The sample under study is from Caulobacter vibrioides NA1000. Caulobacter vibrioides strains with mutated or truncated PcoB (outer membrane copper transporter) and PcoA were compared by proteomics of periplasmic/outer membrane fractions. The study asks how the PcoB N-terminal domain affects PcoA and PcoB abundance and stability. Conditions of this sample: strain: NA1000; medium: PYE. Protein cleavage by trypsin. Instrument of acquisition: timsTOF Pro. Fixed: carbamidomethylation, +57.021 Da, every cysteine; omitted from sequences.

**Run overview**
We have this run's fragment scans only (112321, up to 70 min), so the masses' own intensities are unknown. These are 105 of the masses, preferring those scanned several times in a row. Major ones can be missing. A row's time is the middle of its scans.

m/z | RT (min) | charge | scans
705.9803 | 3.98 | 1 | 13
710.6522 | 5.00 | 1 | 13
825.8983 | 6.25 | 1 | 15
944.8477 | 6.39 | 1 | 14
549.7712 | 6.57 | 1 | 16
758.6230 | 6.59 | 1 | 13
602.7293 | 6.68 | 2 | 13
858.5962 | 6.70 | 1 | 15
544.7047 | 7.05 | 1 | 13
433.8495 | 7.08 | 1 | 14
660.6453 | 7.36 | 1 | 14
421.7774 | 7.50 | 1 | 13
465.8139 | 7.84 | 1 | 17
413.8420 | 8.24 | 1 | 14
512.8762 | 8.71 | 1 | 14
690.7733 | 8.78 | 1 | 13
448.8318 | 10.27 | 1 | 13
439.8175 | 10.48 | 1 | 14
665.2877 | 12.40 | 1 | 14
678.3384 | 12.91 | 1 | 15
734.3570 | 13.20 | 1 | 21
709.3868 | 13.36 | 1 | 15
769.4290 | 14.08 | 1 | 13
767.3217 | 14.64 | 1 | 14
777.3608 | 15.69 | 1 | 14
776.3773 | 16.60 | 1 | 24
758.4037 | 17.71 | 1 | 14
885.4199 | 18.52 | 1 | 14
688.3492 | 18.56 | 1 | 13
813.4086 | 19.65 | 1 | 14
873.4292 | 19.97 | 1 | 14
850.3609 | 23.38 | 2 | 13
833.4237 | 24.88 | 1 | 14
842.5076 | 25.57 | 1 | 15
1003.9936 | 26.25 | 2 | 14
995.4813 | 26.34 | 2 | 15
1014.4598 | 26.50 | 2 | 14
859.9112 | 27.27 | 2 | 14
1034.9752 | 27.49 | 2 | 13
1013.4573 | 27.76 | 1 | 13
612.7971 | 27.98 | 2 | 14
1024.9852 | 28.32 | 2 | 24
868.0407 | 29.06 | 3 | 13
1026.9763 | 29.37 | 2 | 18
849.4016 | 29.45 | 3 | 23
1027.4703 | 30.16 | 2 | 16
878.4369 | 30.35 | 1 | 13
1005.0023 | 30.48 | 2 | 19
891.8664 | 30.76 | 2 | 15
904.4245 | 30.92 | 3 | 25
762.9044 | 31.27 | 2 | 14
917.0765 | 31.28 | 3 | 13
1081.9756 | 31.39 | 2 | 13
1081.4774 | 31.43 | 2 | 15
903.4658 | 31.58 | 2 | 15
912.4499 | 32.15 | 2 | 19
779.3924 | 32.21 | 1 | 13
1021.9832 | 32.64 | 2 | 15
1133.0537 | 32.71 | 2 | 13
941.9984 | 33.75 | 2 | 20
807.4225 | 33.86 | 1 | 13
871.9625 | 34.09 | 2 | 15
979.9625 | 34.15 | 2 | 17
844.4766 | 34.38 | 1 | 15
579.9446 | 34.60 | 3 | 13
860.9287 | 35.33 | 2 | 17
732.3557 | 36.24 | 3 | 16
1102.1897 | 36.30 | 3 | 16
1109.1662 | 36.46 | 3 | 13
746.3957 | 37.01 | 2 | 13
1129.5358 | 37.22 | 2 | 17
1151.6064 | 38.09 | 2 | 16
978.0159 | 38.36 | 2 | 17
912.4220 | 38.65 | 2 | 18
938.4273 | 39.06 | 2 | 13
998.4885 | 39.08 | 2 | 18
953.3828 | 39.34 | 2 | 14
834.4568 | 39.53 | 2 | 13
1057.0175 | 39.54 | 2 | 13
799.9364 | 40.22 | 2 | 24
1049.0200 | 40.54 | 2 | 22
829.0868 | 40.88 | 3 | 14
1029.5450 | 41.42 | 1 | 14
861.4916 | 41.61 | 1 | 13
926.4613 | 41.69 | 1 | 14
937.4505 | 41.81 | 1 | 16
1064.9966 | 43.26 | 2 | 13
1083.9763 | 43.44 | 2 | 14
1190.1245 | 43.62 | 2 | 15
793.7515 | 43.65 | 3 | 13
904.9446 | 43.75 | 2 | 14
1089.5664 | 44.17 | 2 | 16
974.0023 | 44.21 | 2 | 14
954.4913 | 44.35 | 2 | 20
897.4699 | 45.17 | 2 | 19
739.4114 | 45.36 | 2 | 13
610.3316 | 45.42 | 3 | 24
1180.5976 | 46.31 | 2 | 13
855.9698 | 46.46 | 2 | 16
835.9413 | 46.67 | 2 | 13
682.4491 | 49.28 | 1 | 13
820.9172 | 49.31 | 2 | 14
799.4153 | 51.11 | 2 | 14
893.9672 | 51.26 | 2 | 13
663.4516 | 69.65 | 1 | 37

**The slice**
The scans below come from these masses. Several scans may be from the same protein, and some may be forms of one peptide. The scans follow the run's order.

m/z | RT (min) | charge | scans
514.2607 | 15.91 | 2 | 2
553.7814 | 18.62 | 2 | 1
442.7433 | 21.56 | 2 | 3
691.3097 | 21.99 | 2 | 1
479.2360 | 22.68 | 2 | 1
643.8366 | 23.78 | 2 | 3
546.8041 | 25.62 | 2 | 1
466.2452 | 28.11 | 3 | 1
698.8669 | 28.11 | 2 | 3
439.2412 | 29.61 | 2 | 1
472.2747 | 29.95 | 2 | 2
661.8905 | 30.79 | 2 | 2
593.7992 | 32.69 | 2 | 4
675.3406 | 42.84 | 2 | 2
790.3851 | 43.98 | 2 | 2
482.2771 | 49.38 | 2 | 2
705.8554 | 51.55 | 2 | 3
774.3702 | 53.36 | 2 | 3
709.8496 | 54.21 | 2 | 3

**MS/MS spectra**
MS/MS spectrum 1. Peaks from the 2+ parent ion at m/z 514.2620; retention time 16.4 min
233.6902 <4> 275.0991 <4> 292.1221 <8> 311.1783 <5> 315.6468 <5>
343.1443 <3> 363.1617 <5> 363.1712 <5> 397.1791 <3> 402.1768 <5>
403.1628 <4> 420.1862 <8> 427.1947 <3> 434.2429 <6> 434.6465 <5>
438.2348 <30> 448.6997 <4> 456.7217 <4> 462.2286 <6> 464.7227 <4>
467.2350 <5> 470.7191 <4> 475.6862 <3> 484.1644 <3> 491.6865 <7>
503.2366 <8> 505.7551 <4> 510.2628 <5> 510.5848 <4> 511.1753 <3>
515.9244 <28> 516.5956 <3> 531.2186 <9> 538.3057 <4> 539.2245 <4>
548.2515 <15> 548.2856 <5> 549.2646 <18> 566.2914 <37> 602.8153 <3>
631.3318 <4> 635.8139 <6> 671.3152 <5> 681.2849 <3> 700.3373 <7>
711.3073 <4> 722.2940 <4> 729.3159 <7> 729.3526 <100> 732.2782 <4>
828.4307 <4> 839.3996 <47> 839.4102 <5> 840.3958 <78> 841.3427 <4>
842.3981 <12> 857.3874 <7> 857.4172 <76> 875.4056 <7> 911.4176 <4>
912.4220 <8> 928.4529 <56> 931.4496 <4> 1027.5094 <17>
ID: VAQYQGAYK
Estimated probability: 0.99
Competing matches: none
Annotated peaks: 729.3526 is y6, 840.3958 is y7-17, 857.4172 is y7, 928.4529 is y8, 566.2914 is y5, 438.2348 is y4, 549.2646 is y5-17, 420.1862 is int(QYQ), 700.3373 is b7-18, 462.2286 is b4, 464.7227 is y8^2+, 911.4176 is y8-17, 505.7551 is prec-17^2+

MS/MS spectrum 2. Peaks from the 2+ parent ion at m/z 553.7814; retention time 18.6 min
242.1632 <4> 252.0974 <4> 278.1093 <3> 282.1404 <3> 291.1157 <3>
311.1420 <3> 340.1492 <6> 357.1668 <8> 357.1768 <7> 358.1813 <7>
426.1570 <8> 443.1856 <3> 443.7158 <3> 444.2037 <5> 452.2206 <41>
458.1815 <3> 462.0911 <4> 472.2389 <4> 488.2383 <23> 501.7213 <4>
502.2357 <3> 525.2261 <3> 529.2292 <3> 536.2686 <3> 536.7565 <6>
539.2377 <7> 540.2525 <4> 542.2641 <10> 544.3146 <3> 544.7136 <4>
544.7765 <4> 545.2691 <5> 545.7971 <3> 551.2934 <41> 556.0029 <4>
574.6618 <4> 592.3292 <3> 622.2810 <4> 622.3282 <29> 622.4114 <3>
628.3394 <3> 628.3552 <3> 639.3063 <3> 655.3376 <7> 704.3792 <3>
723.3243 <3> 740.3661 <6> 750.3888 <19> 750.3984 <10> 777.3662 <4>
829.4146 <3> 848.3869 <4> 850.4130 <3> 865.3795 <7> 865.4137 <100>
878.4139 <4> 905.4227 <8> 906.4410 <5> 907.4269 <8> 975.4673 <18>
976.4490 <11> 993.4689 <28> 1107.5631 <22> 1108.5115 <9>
ID: LQDQAVGYGR
Estimated probability: 0.99
Competing matches: none
Annotated peaks: 865.4137 is y8, 551.2934 is y5, 452.2206 is y4, 622.3282 is y6, 993.4689 is y9, 488.2383 is y9-18^2+, 750.3888 is y7, 975.4673 is y9-18, 976.4490 is y9-17, 655.3376 is b6, 357.1768 is b3, 539.2377 is b5-17, 340.1492 is b3-17, 545.2691 is prec-17^2+, 848.3869 is y8-17, 544.7765 is prec-18^2+, 443.1856 is int(QDQA)

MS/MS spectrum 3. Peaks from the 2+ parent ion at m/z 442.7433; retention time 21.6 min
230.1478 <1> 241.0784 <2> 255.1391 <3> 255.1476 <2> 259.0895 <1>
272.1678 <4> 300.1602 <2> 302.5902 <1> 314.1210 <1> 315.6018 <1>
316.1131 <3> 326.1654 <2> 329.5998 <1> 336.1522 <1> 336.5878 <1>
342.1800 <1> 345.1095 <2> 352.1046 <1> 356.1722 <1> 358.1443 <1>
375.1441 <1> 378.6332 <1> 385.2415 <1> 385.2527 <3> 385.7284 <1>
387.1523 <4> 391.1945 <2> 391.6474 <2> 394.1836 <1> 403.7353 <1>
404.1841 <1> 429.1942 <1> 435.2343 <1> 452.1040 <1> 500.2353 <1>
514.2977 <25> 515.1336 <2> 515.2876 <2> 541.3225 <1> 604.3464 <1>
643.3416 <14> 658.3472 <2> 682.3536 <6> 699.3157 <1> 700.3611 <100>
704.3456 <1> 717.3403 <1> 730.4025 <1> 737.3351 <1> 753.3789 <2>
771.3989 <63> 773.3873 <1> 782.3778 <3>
ID: LAGEEIPR
Estimated probability: 0.99
Competing matches: none
Annotated peaks: 700.3611 is y6, 771.3989 is y7, 514.2977 is y4, 643.3416 is y5, 682.3536 is y6-18, 272.1678 is y2, 387.1523 is int(AGEE), 316.1131 is int(GEE), 385.2527 is y3, 255.1476 is y2-17, 500.2353 is b5, 429.1942 is int(GEEI)

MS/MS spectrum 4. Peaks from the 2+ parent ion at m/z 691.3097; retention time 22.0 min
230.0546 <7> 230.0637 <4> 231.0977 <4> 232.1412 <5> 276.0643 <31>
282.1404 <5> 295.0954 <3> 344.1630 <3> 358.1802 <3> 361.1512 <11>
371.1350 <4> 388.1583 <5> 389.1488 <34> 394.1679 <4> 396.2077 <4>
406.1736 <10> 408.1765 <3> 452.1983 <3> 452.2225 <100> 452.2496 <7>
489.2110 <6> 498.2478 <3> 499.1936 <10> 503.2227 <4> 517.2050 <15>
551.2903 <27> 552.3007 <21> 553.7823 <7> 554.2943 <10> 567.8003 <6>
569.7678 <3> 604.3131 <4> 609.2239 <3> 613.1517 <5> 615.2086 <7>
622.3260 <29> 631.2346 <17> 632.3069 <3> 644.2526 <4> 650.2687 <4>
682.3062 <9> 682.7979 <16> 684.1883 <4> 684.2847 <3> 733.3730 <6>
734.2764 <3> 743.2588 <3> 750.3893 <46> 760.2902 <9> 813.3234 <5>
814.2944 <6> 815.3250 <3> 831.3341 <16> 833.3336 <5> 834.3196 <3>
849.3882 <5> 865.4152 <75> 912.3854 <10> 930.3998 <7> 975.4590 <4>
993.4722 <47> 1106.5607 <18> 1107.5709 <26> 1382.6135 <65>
Relative to scan 2, this peptide measures about 275.06 Da heavier. Shared peaks include that scan's y4, y5, y6, y7, y8 and y9. Moved by the same mass: that scan's b6 to 930.3998 (b8 here).
ID: CDLQDQAVGYGR
Estimated probability: 0.99
Competing matches: none
Annotated peaks: 452.2225 is y4, 865.4152 is y8, 993.4722 is y9, 750.3893 is y7, 389.1488 is b3, 276.0643 is b2, 622.3260 is y6, 551.2903 is y5, 1106.5607 is y10, 682.7979 is prec-17^2+, 831.3341 is b7, 517.2050 is b4, 361.1512 is a3, 499.1936 is b4-18, 912.3854 is b8-18, 682.3062 is prec-18^2+, 760.2902 is b6, 615.2086 is b5-17, 930.3998 is b8, 553.7823 is y10^2+, 489.2110 is a4, 733.3730 is y7-17, 814.2944 is b7-17, 232.1412 is y2, 813.3234 is b7-18, 371.1350 is b3-18, 975.4590 is y9-18, 743.2588 is b6-17

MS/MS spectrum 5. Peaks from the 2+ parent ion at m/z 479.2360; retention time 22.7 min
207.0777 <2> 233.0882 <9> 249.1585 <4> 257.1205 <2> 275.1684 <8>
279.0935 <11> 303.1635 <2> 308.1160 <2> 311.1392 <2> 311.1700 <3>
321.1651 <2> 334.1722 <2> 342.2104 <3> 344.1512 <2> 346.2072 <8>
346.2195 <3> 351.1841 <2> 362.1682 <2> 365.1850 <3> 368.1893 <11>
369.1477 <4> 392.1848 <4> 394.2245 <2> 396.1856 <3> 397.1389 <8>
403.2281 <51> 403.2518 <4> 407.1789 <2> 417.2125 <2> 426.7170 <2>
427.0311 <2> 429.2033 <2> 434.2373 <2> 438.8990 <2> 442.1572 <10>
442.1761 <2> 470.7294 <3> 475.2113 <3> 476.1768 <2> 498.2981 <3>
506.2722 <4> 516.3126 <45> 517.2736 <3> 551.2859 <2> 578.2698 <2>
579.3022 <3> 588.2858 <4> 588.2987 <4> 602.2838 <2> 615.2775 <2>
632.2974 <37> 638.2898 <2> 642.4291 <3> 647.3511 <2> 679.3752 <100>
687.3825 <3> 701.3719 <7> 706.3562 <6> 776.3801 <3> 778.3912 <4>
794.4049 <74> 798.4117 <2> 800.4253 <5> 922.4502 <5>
ID: YDYLGAGAK
Estimated probability: 0.99
Competing matches: none
Annotated peaks: 679.3752 is y7, 794.4049 is y8, 403.2281 is y5, 516.3126 is y6, 279.0935 is b2, 442.1572 is b3, 275.1684 is y3, 346.2072 is y4, 470.7294 is prec-17^2+, 776.3801 is y8-18, 334.1722 is int(YLG)

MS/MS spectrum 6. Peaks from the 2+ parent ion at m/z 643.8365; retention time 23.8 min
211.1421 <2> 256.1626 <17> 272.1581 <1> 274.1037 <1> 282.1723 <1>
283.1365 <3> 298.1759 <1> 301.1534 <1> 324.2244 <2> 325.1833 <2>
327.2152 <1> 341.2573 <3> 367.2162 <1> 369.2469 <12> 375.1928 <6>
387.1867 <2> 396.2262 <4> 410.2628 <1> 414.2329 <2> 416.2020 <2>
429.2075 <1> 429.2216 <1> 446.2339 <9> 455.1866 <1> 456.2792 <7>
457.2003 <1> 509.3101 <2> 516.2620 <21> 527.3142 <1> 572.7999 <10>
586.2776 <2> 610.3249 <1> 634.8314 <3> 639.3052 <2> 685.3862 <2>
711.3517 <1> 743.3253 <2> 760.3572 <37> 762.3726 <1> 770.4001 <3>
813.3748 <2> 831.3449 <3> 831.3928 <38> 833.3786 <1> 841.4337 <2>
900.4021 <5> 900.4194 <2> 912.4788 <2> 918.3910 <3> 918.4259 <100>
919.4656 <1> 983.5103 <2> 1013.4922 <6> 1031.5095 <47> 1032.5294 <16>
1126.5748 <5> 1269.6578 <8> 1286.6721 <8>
ID: AAILSADQAAAER
Estimated probability: 0.99
Competing matches: none
Annotated peaks: 918.4259 is y9, 1031.5095 is y10, 831.3928 is y8, 760.3572 is y7, 516.2620 is y10^2+, 256.1626 is b3, 369.2469 is b4, 572.7999 is y11^2+, 446.2339 is y4, 1286.6721 is prec, 456.2792 is b5, 375.1928 is y3, 1013.4922 is y10-18, 1126.5748 is y11-18, 634.8314 is prec-18^2+, 770.4001 is b8, 743.3253 is y7-17, 912.4788 is b10, 900.4194 is y9-18, 509.3101 is b6-18, 983.5103 is b11, 841.4337 is b9, 387.1867 is int(LSAD), 813.3748 is y8-18, 416.2020 is y8^2+, 429.2075 is y4-17, 272.1581 is int(LSA), 527.3142 is b6, 274.1037 is int(SAD)

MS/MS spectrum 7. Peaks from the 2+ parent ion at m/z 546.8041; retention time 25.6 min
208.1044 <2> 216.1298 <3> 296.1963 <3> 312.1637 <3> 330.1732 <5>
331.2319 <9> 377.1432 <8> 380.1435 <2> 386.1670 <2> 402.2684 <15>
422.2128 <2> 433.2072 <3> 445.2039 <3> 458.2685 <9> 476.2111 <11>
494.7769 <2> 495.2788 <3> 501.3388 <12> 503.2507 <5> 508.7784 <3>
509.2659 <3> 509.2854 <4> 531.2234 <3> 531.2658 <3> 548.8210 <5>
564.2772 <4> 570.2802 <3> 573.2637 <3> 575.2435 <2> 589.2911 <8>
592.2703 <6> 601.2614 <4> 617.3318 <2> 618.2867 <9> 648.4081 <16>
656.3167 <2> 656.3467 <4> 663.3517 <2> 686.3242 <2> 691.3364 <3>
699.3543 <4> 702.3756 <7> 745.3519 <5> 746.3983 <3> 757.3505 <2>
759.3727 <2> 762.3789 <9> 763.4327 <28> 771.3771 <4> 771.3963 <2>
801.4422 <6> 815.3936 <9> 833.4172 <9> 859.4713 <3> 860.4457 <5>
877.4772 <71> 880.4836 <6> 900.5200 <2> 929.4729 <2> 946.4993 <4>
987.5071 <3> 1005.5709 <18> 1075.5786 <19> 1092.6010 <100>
ID: SKNDFVAALK
Estimated probability: 0.99
Competing matches: none
Annotated peaks: 1092.6010 is prec, 877.4772 is y8, 763.4327 is y7, 1005.5709 is y9, 648.4081 is y6, 402.2684 is y4, 501.3388 is y5, 476.2111 is int(NDFV), 815.3936 is b8-18, 833.4172 is b8, 762.3789 is b7, 331.2319 is y3, 377.1432 is int(NDF), 592.2703 is b5, 745.3519 is b7-17, 860.4457 is y8-17, 330.1732 is b3, 564.2772 is a5, 946.4993 is b9, 312.1637 is b3-18, 691.3364 is b6, 433.2072 is int(DFVA), 746.3983 is y7-17, 859.4713 is y8-18, 445.2039 is b4, 495.2788 is y9-17^2+ 13C, 575.2435 is b5-17, 929.4729 is b9-17, 494.7769 is y9-17^2+

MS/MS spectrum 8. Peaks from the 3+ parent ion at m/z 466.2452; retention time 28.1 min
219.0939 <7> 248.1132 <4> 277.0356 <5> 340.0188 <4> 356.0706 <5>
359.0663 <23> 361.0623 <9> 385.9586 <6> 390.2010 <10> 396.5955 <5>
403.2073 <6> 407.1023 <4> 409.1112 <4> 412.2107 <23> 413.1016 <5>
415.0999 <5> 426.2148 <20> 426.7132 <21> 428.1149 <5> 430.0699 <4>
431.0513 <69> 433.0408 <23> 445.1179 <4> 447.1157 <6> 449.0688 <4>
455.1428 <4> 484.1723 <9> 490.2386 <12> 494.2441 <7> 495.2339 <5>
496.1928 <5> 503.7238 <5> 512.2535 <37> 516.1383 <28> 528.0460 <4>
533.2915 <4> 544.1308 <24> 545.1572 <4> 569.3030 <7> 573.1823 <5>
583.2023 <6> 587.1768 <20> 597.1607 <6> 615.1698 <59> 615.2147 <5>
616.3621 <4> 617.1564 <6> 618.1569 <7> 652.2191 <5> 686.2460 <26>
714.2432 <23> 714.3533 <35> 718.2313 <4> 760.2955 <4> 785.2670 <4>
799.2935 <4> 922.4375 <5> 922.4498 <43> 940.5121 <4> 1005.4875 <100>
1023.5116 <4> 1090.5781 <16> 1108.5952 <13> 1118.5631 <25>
ID: TIRPMDHATILE
Estimated probability: 0.30
Competing matches: something unlisted (0.70)
Annotated peaks: 1005.4875 is b9-18, 922.4498 is b8, 512.2535 is b9^2+, 714.3533 is b6, 1118.5631 is b10-18, 426.7132 is b7^2+ 13C, 426.2148 is b7^2+, 1023.5116 is b9

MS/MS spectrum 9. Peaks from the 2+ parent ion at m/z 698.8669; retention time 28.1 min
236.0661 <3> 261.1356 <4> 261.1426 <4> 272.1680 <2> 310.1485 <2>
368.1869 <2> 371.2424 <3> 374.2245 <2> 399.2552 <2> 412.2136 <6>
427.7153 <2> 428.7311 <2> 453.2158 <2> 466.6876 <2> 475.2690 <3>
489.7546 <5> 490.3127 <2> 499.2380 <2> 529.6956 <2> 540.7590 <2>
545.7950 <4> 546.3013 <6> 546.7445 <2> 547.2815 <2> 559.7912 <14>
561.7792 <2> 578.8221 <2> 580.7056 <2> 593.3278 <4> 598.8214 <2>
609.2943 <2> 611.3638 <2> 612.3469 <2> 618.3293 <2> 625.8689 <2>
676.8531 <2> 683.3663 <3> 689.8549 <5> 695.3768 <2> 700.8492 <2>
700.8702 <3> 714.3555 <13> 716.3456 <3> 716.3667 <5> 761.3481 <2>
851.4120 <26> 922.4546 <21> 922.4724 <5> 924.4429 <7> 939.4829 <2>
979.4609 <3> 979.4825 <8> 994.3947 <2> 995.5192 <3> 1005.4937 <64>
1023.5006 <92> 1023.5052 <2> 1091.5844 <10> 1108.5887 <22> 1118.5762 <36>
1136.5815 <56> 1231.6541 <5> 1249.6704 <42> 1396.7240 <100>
ID: TIRPMDHATILE
Estimated probability: 0.99
Competing matches: none
Annotated peaks: 1396.7240 is prec, 1005.4937 is b9-18, 1136.5815 is b10, 1249.6704 is b11, 1118.5762 is b10-18, 851.4120 is b7, 1108.5887 is a10, 922.4546 is b8, 559.7912 is b10-18^2+, 714.3555 is b6, 546.3013 is y5, 1231.6541 is b11-18, 689.8549 is prec-18^2+, 261.1426 is y2, 371.2424 is b3, 475.2690 is y4, 683.3663 is y6, 399.2552 is int(ATIL), 310.1485 is int(HAT), 453.2158 is b8-17^2+, 374.2245 is y3, 1023.5052 is b9

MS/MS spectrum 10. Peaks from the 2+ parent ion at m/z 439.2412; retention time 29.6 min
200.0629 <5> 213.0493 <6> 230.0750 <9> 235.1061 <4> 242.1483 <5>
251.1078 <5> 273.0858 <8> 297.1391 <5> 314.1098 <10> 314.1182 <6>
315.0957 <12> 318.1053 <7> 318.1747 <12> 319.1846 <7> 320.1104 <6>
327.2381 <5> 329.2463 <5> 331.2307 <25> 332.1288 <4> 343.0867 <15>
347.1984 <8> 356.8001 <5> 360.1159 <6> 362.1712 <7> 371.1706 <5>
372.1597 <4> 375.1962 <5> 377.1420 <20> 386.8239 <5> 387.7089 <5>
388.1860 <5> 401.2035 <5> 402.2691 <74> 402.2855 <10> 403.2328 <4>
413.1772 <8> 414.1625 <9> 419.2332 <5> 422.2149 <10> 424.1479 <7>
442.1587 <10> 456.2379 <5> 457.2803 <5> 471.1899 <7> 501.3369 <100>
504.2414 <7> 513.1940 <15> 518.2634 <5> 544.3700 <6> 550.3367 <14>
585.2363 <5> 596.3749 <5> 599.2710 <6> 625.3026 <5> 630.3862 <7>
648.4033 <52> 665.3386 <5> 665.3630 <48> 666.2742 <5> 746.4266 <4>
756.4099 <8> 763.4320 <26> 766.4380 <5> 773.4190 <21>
Compared with scan 7, this peptide measures about 215.13 Da lighter. Recurring here: scan 7's y3, y4, y5, y6 and y7. Moved by the same mass: scan 7's b4 to 230.0750 (b2 here), b5 to 377.1420 (b3 here).
ID: NDFVAALK
Estimated probability: 0.99
Competing matches: none
Annotated peaks: 501.3369 is y5, 402.2691 is y4, 648.4033 is y6, 763.4320 is y7, 331.2307 is y3, 377.1420 is b3, 230.0750 is b2, 362.1712 is int(DFV), 360.1159 is b3-17, 213.0493 is b2-17, 242.1483 is int(VAA)

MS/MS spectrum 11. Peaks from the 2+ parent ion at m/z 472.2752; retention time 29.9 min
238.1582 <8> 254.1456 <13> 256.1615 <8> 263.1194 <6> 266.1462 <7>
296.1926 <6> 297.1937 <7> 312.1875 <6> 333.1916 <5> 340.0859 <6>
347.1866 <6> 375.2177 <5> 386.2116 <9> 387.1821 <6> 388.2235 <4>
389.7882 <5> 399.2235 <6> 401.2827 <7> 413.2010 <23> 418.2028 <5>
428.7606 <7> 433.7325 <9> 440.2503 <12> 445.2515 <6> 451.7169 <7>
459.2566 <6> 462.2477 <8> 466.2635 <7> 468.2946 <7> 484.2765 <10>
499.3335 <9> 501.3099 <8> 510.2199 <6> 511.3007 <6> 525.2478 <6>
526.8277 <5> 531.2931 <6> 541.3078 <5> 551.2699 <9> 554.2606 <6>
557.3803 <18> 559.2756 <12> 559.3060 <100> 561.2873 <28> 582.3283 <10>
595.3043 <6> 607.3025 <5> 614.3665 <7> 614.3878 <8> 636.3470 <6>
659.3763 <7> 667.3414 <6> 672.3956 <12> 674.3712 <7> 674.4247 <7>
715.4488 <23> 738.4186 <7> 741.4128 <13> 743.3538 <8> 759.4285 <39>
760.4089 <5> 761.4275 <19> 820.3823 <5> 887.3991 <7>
ID: ALSLPSVEK
Estimated probability: 0.99
Competing matches: none
Annotated peaks: 559.3060 is y5, 759.4285 is y7, 413.2010 is int(PSVE), 741.4128 is y7-18, 254.1456 is b3-18, 672.3956 is y6, 462.2477 is y4, 375.2177 is y3, 541.3078 is y5-18

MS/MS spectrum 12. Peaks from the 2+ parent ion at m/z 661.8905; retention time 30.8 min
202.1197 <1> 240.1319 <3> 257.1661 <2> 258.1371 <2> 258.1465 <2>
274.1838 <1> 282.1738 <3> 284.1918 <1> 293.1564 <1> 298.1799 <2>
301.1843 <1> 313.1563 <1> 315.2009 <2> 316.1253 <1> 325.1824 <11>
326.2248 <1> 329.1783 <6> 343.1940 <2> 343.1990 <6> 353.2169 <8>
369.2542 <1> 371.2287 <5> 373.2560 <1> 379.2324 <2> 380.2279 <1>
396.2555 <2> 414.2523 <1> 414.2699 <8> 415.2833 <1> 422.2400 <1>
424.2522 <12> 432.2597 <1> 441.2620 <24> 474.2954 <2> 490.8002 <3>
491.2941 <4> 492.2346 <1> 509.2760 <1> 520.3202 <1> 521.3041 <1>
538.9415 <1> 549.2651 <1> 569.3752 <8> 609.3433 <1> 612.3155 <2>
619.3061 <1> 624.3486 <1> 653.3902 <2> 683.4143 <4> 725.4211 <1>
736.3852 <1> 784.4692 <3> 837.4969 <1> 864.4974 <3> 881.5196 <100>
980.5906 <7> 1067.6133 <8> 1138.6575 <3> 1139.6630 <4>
ID: LAASVPTNPVVVR
Estimated probability: 0.99
Competing matches: none
Annotated peaks: 881.5196 is y8, 441.2620 is y8^2+, 424.2522 is b5-18, 325.1824 is b4-18, 569.3752 is y5, 1067.6133 is y10, 980.5906 is y9, 343.1990 is b4, 1139.6630 is y11 13C, 683.4143 is y6, 864.4974 is y8-17, 240.1319 is int(ASV-18), 784.4692 is y7, 490.8002 is y9^2+, 1138.6575 is y11, 653.3902 is prec-17^2+, 258.1465 is int(ASV), 315.2009 is a4, 373.2560 is y3, 274.1838 is y2, 521.3041 is b6-18, 432.2597 is y8-18^2+, 736.3852 is b8-18

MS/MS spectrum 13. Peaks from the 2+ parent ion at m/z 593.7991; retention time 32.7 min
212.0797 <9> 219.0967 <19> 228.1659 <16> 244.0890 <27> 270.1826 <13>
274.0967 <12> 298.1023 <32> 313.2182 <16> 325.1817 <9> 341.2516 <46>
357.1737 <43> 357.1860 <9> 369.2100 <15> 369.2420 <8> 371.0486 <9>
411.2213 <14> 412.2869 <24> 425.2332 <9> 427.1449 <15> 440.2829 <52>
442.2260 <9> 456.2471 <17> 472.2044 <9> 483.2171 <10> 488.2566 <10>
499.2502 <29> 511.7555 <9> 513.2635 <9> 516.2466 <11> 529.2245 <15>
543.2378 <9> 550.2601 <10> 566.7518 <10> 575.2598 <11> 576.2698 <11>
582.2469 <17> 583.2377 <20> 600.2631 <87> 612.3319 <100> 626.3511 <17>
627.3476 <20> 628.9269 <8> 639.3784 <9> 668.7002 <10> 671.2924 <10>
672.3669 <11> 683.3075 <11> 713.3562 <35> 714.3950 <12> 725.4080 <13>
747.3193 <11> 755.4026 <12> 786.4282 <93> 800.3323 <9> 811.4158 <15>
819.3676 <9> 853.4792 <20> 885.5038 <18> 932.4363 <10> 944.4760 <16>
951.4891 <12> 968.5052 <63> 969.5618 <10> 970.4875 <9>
ID: VGVIAGDLQDAE
Estimated probability: 0.55
Competing matches: something unlisted (0.45)
Annotated peaks: 612.3319 is b7, 968.5052 is b10, 440.2829 is b5, 357.1737 is int(DLQ), 412.2869 is a5, 853.4792 is b9, 219.0967 is y2, 725.4080 is b8, 951.4891 is b10-17, 747.3193 is y7, 575.2598 is y5, 800.3323 is y8-18, 472.2044 is int(DLQD)

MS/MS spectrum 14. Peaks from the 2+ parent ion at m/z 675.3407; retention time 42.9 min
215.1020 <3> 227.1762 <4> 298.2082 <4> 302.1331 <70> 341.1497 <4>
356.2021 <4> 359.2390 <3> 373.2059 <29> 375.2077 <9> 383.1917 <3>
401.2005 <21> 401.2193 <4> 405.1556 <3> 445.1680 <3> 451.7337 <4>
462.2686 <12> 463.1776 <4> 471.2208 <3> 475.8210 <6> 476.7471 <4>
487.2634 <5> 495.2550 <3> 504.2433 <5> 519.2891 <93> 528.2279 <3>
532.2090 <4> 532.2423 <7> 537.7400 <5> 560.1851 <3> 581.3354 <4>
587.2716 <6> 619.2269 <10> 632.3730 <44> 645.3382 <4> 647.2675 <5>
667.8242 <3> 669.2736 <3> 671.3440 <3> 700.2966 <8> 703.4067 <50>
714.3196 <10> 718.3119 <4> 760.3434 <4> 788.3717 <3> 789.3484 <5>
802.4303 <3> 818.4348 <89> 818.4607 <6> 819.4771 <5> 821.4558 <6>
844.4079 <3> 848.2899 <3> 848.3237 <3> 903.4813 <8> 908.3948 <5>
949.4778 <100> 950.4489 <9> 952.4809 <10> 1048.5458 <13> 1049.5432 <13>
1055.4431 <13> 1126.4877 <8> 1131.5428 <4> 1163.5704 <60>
ID: SVDVMDALGSSIR
Estimated probability: 0.99
Competing matches: none
Annotated peaks: 949.4778 is y9, 519.2891 is y5, 818.4348 is y8, 302.1331 is b3, 1163.5704 is y11, 703.4067 is y7, 632.3730 is y6, 373.2059 is a4, 401.2005 is b4, 1049.5432 is y10 13C, 1048.5458 is y10, 462.2686 is y4, 700.2966 is b7-18, 532.2423 is b5, 647.2675 is b6, 718.3119 is b7, 215.1020 is int(VD), 383.1917 is b4-18

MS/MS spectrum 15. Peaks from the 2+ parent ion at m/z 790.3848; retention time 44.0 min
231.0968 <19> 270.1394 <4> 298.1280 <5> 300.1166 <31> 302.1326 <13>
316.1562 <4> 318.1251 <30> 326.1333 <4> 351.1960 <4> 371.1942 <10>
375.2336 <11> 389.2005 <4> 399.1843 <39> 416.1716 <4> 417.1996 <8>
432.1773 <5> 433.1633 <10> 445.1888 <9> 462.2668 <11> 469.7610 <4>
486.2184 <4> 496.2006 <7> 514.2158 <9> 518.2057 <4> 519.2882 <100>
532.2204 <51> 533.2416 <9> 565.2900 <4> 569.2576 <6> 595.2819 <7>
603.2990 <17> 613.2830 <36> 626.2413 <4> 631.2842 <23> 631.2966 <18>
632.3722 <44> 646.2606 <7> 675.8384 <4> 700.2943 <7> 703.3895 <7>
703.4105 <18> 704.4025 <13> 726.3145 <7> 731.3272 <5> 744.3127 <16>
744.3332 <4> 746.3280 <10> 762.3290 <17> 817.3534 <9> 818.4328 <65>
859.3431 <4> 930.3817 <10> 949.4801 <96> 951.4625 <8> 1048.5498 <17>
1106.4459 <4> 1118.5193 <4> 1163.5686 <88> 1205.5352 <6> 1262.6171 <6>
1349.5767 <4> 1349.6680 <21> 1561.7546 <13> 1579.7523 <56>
Against scan 14, the neutral mass is about 230.09 Da heavier. The peaks in common include that scan's y4, y5, y6, y7, y8, y9, y10 and y11. Shifted by that mass: that scan's b3 to 532.2204 (b5 here), b4 to 631.2966 (b6 here), b5 to 762.3290 (b7 here).
ID: TESVDVMDALGSSIR
Estimated probability: 0.99
Competing matches: none
Annotated peaks: 519.2882 is y5, 949.4801 is y9, 1163.5686 is y11, 818.4328 is y8, 1579.7523 is prec, 532.2204 is b5, 632.3722 is y6, 399.1843 is b4-18, 613.2830 is b6-18, 300.1166 is b3-18, 318.1251 is b3, 1349.6680 is y13, 231.0968 is b2, 631.2966 is b6, 703.4105 is y7, 762.3290 is b7, 603.2990 is a6, 1048.5498 is y10, 302.1326 is int(SVD), 462.2668 is y4, 375.2336 is y3, 930.3817 is b9-18, 514.2158 is b5-18, 417.1996 is b4, 1262.6171 is y12, 1205.5352 is b12, 859.3431 is b8-18, 744.3332 is b7-18, 389.2005 is a4, 1118.5193 is b11

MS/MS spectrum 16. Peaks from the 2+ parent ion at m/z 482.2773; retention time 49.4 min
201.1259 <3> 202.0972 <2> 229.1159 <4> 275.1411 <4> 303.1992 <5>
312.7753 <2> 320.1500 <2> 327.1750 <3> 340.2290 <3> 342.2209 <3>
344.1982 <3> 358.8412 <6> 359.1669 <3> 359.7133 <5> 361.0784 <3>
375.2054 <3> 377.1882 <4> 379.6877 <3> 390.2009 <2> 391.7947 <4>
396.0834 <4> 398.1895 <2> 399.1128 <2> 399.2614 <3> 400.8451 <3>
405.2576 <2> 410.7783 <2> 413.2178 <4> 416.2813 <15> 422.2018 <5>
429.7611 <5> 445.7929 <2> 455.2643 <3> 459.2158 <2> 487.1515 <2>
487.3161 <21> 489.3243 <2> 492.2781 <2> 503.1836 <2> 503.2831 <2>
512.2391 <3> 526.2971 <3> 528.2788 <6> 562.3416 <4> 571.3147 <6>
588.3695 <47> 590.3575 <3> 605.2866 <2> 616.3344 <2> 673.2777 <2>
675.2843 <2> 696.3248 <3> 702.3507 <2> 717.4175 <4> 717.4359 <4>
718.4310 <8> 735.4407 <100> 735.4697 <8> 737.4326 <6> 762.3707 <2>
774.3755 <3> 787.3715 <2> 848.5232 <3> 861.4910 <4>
ID: DLFTALGVK
Estimated probability: 0.99
Competing matches: none
Annotated peaks: 735.4407 is y7, 588.3695 is y6, 487.3161 is y5, 416.2813 is y4, 303.1992 is y3, 359.7133 is y7-17^2+, 229.1159 is b2, 717.4359 is y7-18, 201.1259 is a2, 848.5232 is y8, 399.2614 is y4-17, 459.2158 is b4-18

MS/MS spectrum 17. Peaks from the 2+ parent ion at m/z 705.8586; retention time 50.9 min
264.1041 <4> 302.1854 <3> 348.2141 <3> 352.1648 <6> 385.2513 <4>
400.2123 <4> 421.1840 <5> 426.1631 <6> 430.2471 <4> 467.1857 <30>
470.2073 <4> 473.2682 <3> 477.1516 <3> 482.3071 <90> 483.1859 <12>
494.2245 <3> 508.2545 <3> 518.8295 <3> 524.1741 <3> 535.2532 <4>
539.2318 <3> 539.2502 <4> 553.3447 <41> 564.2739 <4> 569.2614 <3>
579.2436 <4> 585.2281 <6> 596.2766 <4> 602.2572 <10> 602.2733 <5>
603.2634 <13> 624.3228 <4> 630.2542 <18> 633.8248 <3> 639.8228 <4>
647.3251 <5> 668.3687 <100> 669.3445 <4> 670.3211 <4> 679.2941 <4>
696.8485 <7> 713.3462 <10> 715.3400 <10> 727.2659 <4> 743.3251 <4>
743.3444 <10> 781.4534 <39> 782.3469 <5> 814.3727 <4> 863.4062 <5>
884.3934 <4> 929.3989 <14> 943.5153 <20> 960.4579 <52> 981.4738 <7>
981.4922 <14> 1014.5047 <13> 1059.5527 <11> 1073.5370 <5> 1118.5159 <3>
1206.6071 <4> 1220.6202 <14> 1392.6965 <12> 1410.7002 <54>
ID: FGFDYLDAPPLR
Estimated probability: 0.99
Competing matches: none
Annotated peaks: 668.3687 is y6, 482.3071 is y4, 1410.7002 is prec, 553.3447 is y5, 781.4534 is y7, 467.1857 is b4, 630.2542 is b5, 929.3989 is b8, 483.1859 is int(GFDY), 1059.5527 is y9, 602.2572 is a5, 743.3444 is b6, 715.3400 is a6, 696.8485 is prec-18^2+, 426.1631 is int(FDY), 352.1648 is b3, 539.2502 is int(FDYL), 1206.6071 is y10, 385.2513 is y3

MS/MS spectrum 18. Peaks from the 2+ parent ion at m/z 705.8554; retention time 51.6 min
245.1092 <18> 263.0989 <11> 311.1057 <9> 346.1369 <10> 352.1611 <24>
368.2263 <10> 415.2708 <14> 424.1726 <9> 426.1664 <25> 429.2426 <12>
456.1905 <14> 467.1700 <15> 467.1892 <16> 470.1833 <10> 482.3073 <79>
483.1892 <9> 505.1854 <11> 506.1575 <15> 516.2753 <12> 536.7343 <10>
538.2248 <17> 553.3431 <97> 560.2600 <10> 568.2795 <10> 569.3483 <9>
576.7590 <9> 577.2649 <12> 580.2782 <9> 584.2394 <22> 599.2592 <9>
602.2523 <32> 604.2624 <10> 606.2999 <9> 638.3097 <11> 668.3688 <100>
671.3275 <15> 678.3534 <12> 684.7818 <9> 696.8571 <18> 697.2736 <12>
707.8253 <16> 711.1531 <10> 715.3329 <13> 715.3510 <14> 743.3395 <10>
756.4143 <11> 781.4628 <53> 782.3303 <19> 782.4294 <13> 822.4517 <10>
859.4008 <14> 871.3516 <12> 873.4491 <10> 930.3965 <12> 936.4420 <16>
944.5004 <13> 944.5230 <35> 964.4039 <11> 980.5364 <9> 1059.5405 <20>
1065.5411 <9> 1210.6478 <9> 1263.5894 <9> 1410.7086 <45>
The same precursor as scan 17. Shared peaks include that scan's b3, b4, b6, y4, y5, y6, y7 and y9.
ID: FGFDYLDAPPLR
Estimated probability: 0.99
Competing matches: none
Annotated peaks: 668.3688 is y6, 553.3431 is y5, 482.3073 is y4, 781.4628 is y7, 944.5230 is y8, 426.1664 is int(FDY), 352.1611 is b3, 1059.5405 is y9, 696.8571 is prec-18^2+, 467.1892 is b4, 368.2263 is y3-17, 743.3395 is b6

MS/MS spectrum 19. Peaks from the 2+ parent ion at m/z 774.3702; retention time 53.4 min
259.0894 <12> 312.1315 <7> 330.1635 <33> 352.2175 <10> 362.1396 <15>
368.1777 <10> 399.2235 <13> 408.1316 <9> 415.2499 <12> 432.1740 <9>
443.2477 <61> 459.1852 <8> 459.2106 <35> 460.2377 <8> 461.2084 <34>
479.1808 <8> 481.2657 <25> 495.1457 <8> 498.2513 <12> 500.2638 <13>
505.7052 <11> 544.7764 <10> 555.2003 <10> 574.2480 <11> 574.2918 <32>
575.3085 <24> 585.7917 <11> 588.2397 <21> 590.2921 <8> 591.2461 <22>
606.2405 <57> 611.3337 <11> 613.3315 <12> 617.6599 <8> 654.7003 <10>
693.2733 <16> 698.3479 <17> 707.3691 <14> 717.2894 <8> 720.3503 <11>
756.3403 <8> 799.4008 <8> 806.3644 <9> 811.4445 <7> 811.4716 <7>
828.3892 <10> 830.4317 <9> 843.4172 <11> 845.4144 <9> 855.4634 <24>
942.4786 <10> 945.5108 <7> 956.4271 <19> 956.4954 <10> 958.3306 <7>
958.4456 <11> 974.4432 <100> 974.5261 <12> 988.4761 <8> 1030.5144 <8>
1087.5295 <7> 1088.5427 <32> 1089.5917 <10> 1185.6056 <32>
ID: TDILMPALSPTMEE
Estimated probability: 0.90
Competing matches: none
Annotated peaks: 974.4432 is y9, 443.2477 is b4, 606.2405 is y5, 330.1635 is b3, 574.2918 is b5, 855.4634 is b8, 588.2397 is y5-18, 956.4271 is y9-18, 693.2733 is y6, 399.2235 is int(LSPT), 259.0894 is y2-18, 415.2499 is a4, 942.4786 is b9, 806.3644 is y7, 459.1852 is int(PTME)

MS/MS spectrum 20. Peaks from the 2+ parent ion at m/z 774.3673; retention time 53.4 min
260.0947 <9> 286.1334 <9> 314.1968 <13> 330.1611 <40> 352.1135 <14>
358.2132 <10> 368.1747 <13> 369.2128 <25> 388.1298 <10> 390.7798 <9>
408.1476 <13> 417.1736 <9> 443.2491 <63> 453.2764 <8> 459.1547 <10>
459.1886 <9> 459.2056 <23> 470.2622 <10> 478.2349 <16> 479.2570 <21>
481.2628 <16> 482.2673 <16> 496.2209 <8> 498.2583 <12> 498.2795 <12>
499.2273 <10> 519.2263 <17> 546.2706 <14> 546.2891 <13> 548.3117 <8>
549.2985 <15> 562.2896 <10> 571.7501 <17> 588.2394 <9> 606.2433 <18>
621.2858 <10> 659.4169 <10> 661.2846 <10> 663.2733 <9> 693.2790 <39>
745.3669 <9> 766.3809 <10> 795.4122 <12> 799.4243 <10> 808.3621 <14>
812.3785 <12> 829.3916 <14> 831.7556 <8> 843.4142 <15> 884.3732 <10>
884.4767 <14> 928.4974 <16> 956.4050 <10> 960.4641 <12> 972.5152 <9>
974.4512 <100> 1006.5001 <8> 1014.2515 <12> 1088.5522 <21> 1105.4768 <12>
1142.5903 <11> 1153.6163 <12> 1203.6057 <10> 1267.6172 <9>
Same precursor as scan 19 and at about the same time. The peaks in common include scan 19's b3, b4, y5, y6 and y9.
ID: TDILMPALSPTMEE
Estimated probability: 0.80
Competing matches: something unlisted (0.20)
Annotated peaks: 974.4512 is y9, 443.2491 is b4, 330.1611 is b3, 693.2790 is y6, 369.2128 is int(PALS), 606.2433 is y5, 408.1476 is y3, 1105.4768 is y10, 358.2132 is int(ILM), 459.1886 is int(PTME), 588.2394 is y5-18

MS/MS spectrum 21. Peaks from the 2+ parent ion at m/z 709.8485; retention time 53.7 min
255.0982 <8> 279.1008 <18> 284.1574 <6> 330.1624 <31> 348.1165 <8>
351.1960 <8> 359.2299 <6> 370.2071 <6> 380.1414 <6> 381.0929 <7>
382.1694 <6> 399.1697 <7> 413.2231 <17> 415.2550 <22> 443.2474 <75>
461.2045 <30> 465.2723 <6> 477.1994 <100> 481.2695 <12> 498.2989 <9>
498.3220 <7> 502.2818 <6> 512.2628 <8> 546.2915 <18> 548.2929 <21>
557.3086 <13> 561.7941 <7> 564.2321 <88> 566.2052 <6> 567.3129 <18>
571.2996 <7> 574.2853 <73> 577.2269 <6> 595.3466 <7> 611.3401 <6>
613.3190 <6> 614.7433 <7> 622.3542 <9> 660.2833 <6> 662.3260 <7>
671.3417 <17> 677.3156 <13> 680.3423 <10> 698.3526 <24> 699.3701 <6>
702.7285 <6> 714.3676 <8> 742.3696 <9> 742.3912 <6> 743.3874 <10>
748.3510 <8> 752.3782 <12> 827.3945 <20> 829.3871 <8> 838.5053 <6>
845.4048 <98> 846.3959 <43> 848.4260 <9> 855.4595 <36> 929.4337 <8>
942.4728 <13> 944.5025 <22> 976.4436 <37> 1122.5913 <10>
Against scan 19, the neutral mass is about 129.04 Da lighter. Recurring here: that scan's b3, b4, b5 and b8. Shifted by that mass: scan 19's y5 to 477.1994 (y4 here), y6 to 564.2321 (y5 here), y7 to 677.3156 (y6 here), y9 to 845.4048 (y8 here).
ID: TDILMPALSPTME
Estimated probability: 0.99
Competing matches: none
Annotated peaks: 477.1994 is y4, 845.4048 is y8, 564.2321 is y5, 443.2474 is b4, 574.2853 is b5, 976.4436 is y9, 855.4595 is b8, 330.1624 is b3, 415.2550 is a4, 827.3945 is y8-18, 546.2915 is a5, 567.3129 is int(PALSPT), 279.1008 is y2, 413.2231 is int(LMPA), 671.3417 is b6, 677.3156 is y6, 1122.5913 is b11-18, 742.3696 is b7, 748.3510 is y7, 380.1414 is y3

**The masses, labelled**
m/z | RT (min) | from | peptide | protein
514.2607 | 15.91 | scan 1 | VAQYQGAYK | Pyruvate dehydrogenase E1 component subunit beta (A0A0H3C950)
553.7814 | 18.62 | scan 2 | LQDQAVGYGR | nuoG
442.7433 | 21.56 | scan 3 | LAGEEIPR | nuoG
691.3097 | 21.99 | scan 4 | CDLQDQAVGYGR | nuoG
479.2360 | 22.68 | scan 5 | YDYLGAGAK | nuoG
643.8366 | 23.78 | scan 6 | AAILSADQAAAER | Rrf2 family protein (A0A0H3C5A0)
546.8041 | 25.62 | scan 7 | SKNDFVAALK | nuoG
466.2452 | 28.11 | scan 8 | TIRPMDHATILE (only a guess) | Pyruvate dehydrogenase E1 component subunit beta (A0A0H3C950), if the peptide is right
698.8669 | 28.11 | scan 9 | TIRPMDHATILE | Pyruvate dehydrogenase E1 component subunit beta (A0A0H3C950)
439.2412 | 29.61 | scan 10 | NDFVAALK | nuoG
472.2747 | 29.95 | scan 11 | ALSLPSVEK | Pyruvate dehydrogenase E1 component subunit beta (A0A0H3C950)
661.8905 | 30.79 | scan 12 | LAASVPTNPVVVR | Rrf2 family protein (A0A0H3C5A0)
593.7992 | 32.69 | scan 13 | VGVIAGDLQDAE (uncertain) | nuoG, if the peptide is right
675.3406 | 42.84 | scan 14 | SVDVMDALGSSIR | nuoG
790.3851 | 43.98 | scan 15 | TESVDVMDALGSSIR | nuoG
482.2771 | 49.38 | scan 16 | DLFTALGVK | nuoG
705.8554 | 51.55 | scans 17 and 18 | FGFDYLDAPPLR | Pyruvate dehydrogenase E1 component subunit beta (A0A0H3C950)
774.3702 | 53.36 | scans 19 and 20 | TDILMPALSPTMEE | Pyruvate dehydrogenase E1 component subunit beta (A0A0H3C950)
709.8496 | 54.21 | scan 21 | TDILMPALSPTME | Pyruvate dehydrogenase E1 component subunit beta (A0A0H3C950)

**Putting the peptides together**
- Scans 1, 9, 11, 17, 18, 19 and 21: 6 peptides of Pyruvate dehydrogenase E1 component subunit beta (CCNA_01800, A0A0H3C950). These scans cover residues 2-15, 155-163, 362-373, 404-415 and 431-439 of its 450 residues. Scans 8 and 20 may belong here too.
- Scans 2, 3, 4, 5, 7, 10, 14, 15 and 16: 9 peptides of NADH-quinone oxidoreductase (nuoG, A0A0H3C8S6). These scans cover residues 25-32, 108-119, 219-233, 326-334, 410-418 and 426-435 of its 686 residues. Scan 13 may belong here too.
- Scans 6 and 12: 2 peptides of Rrf2 family protein (CCNA_00131, A0A0H3C5A0). These scans cover residues 34-46 and 114-126 of its 140 residues.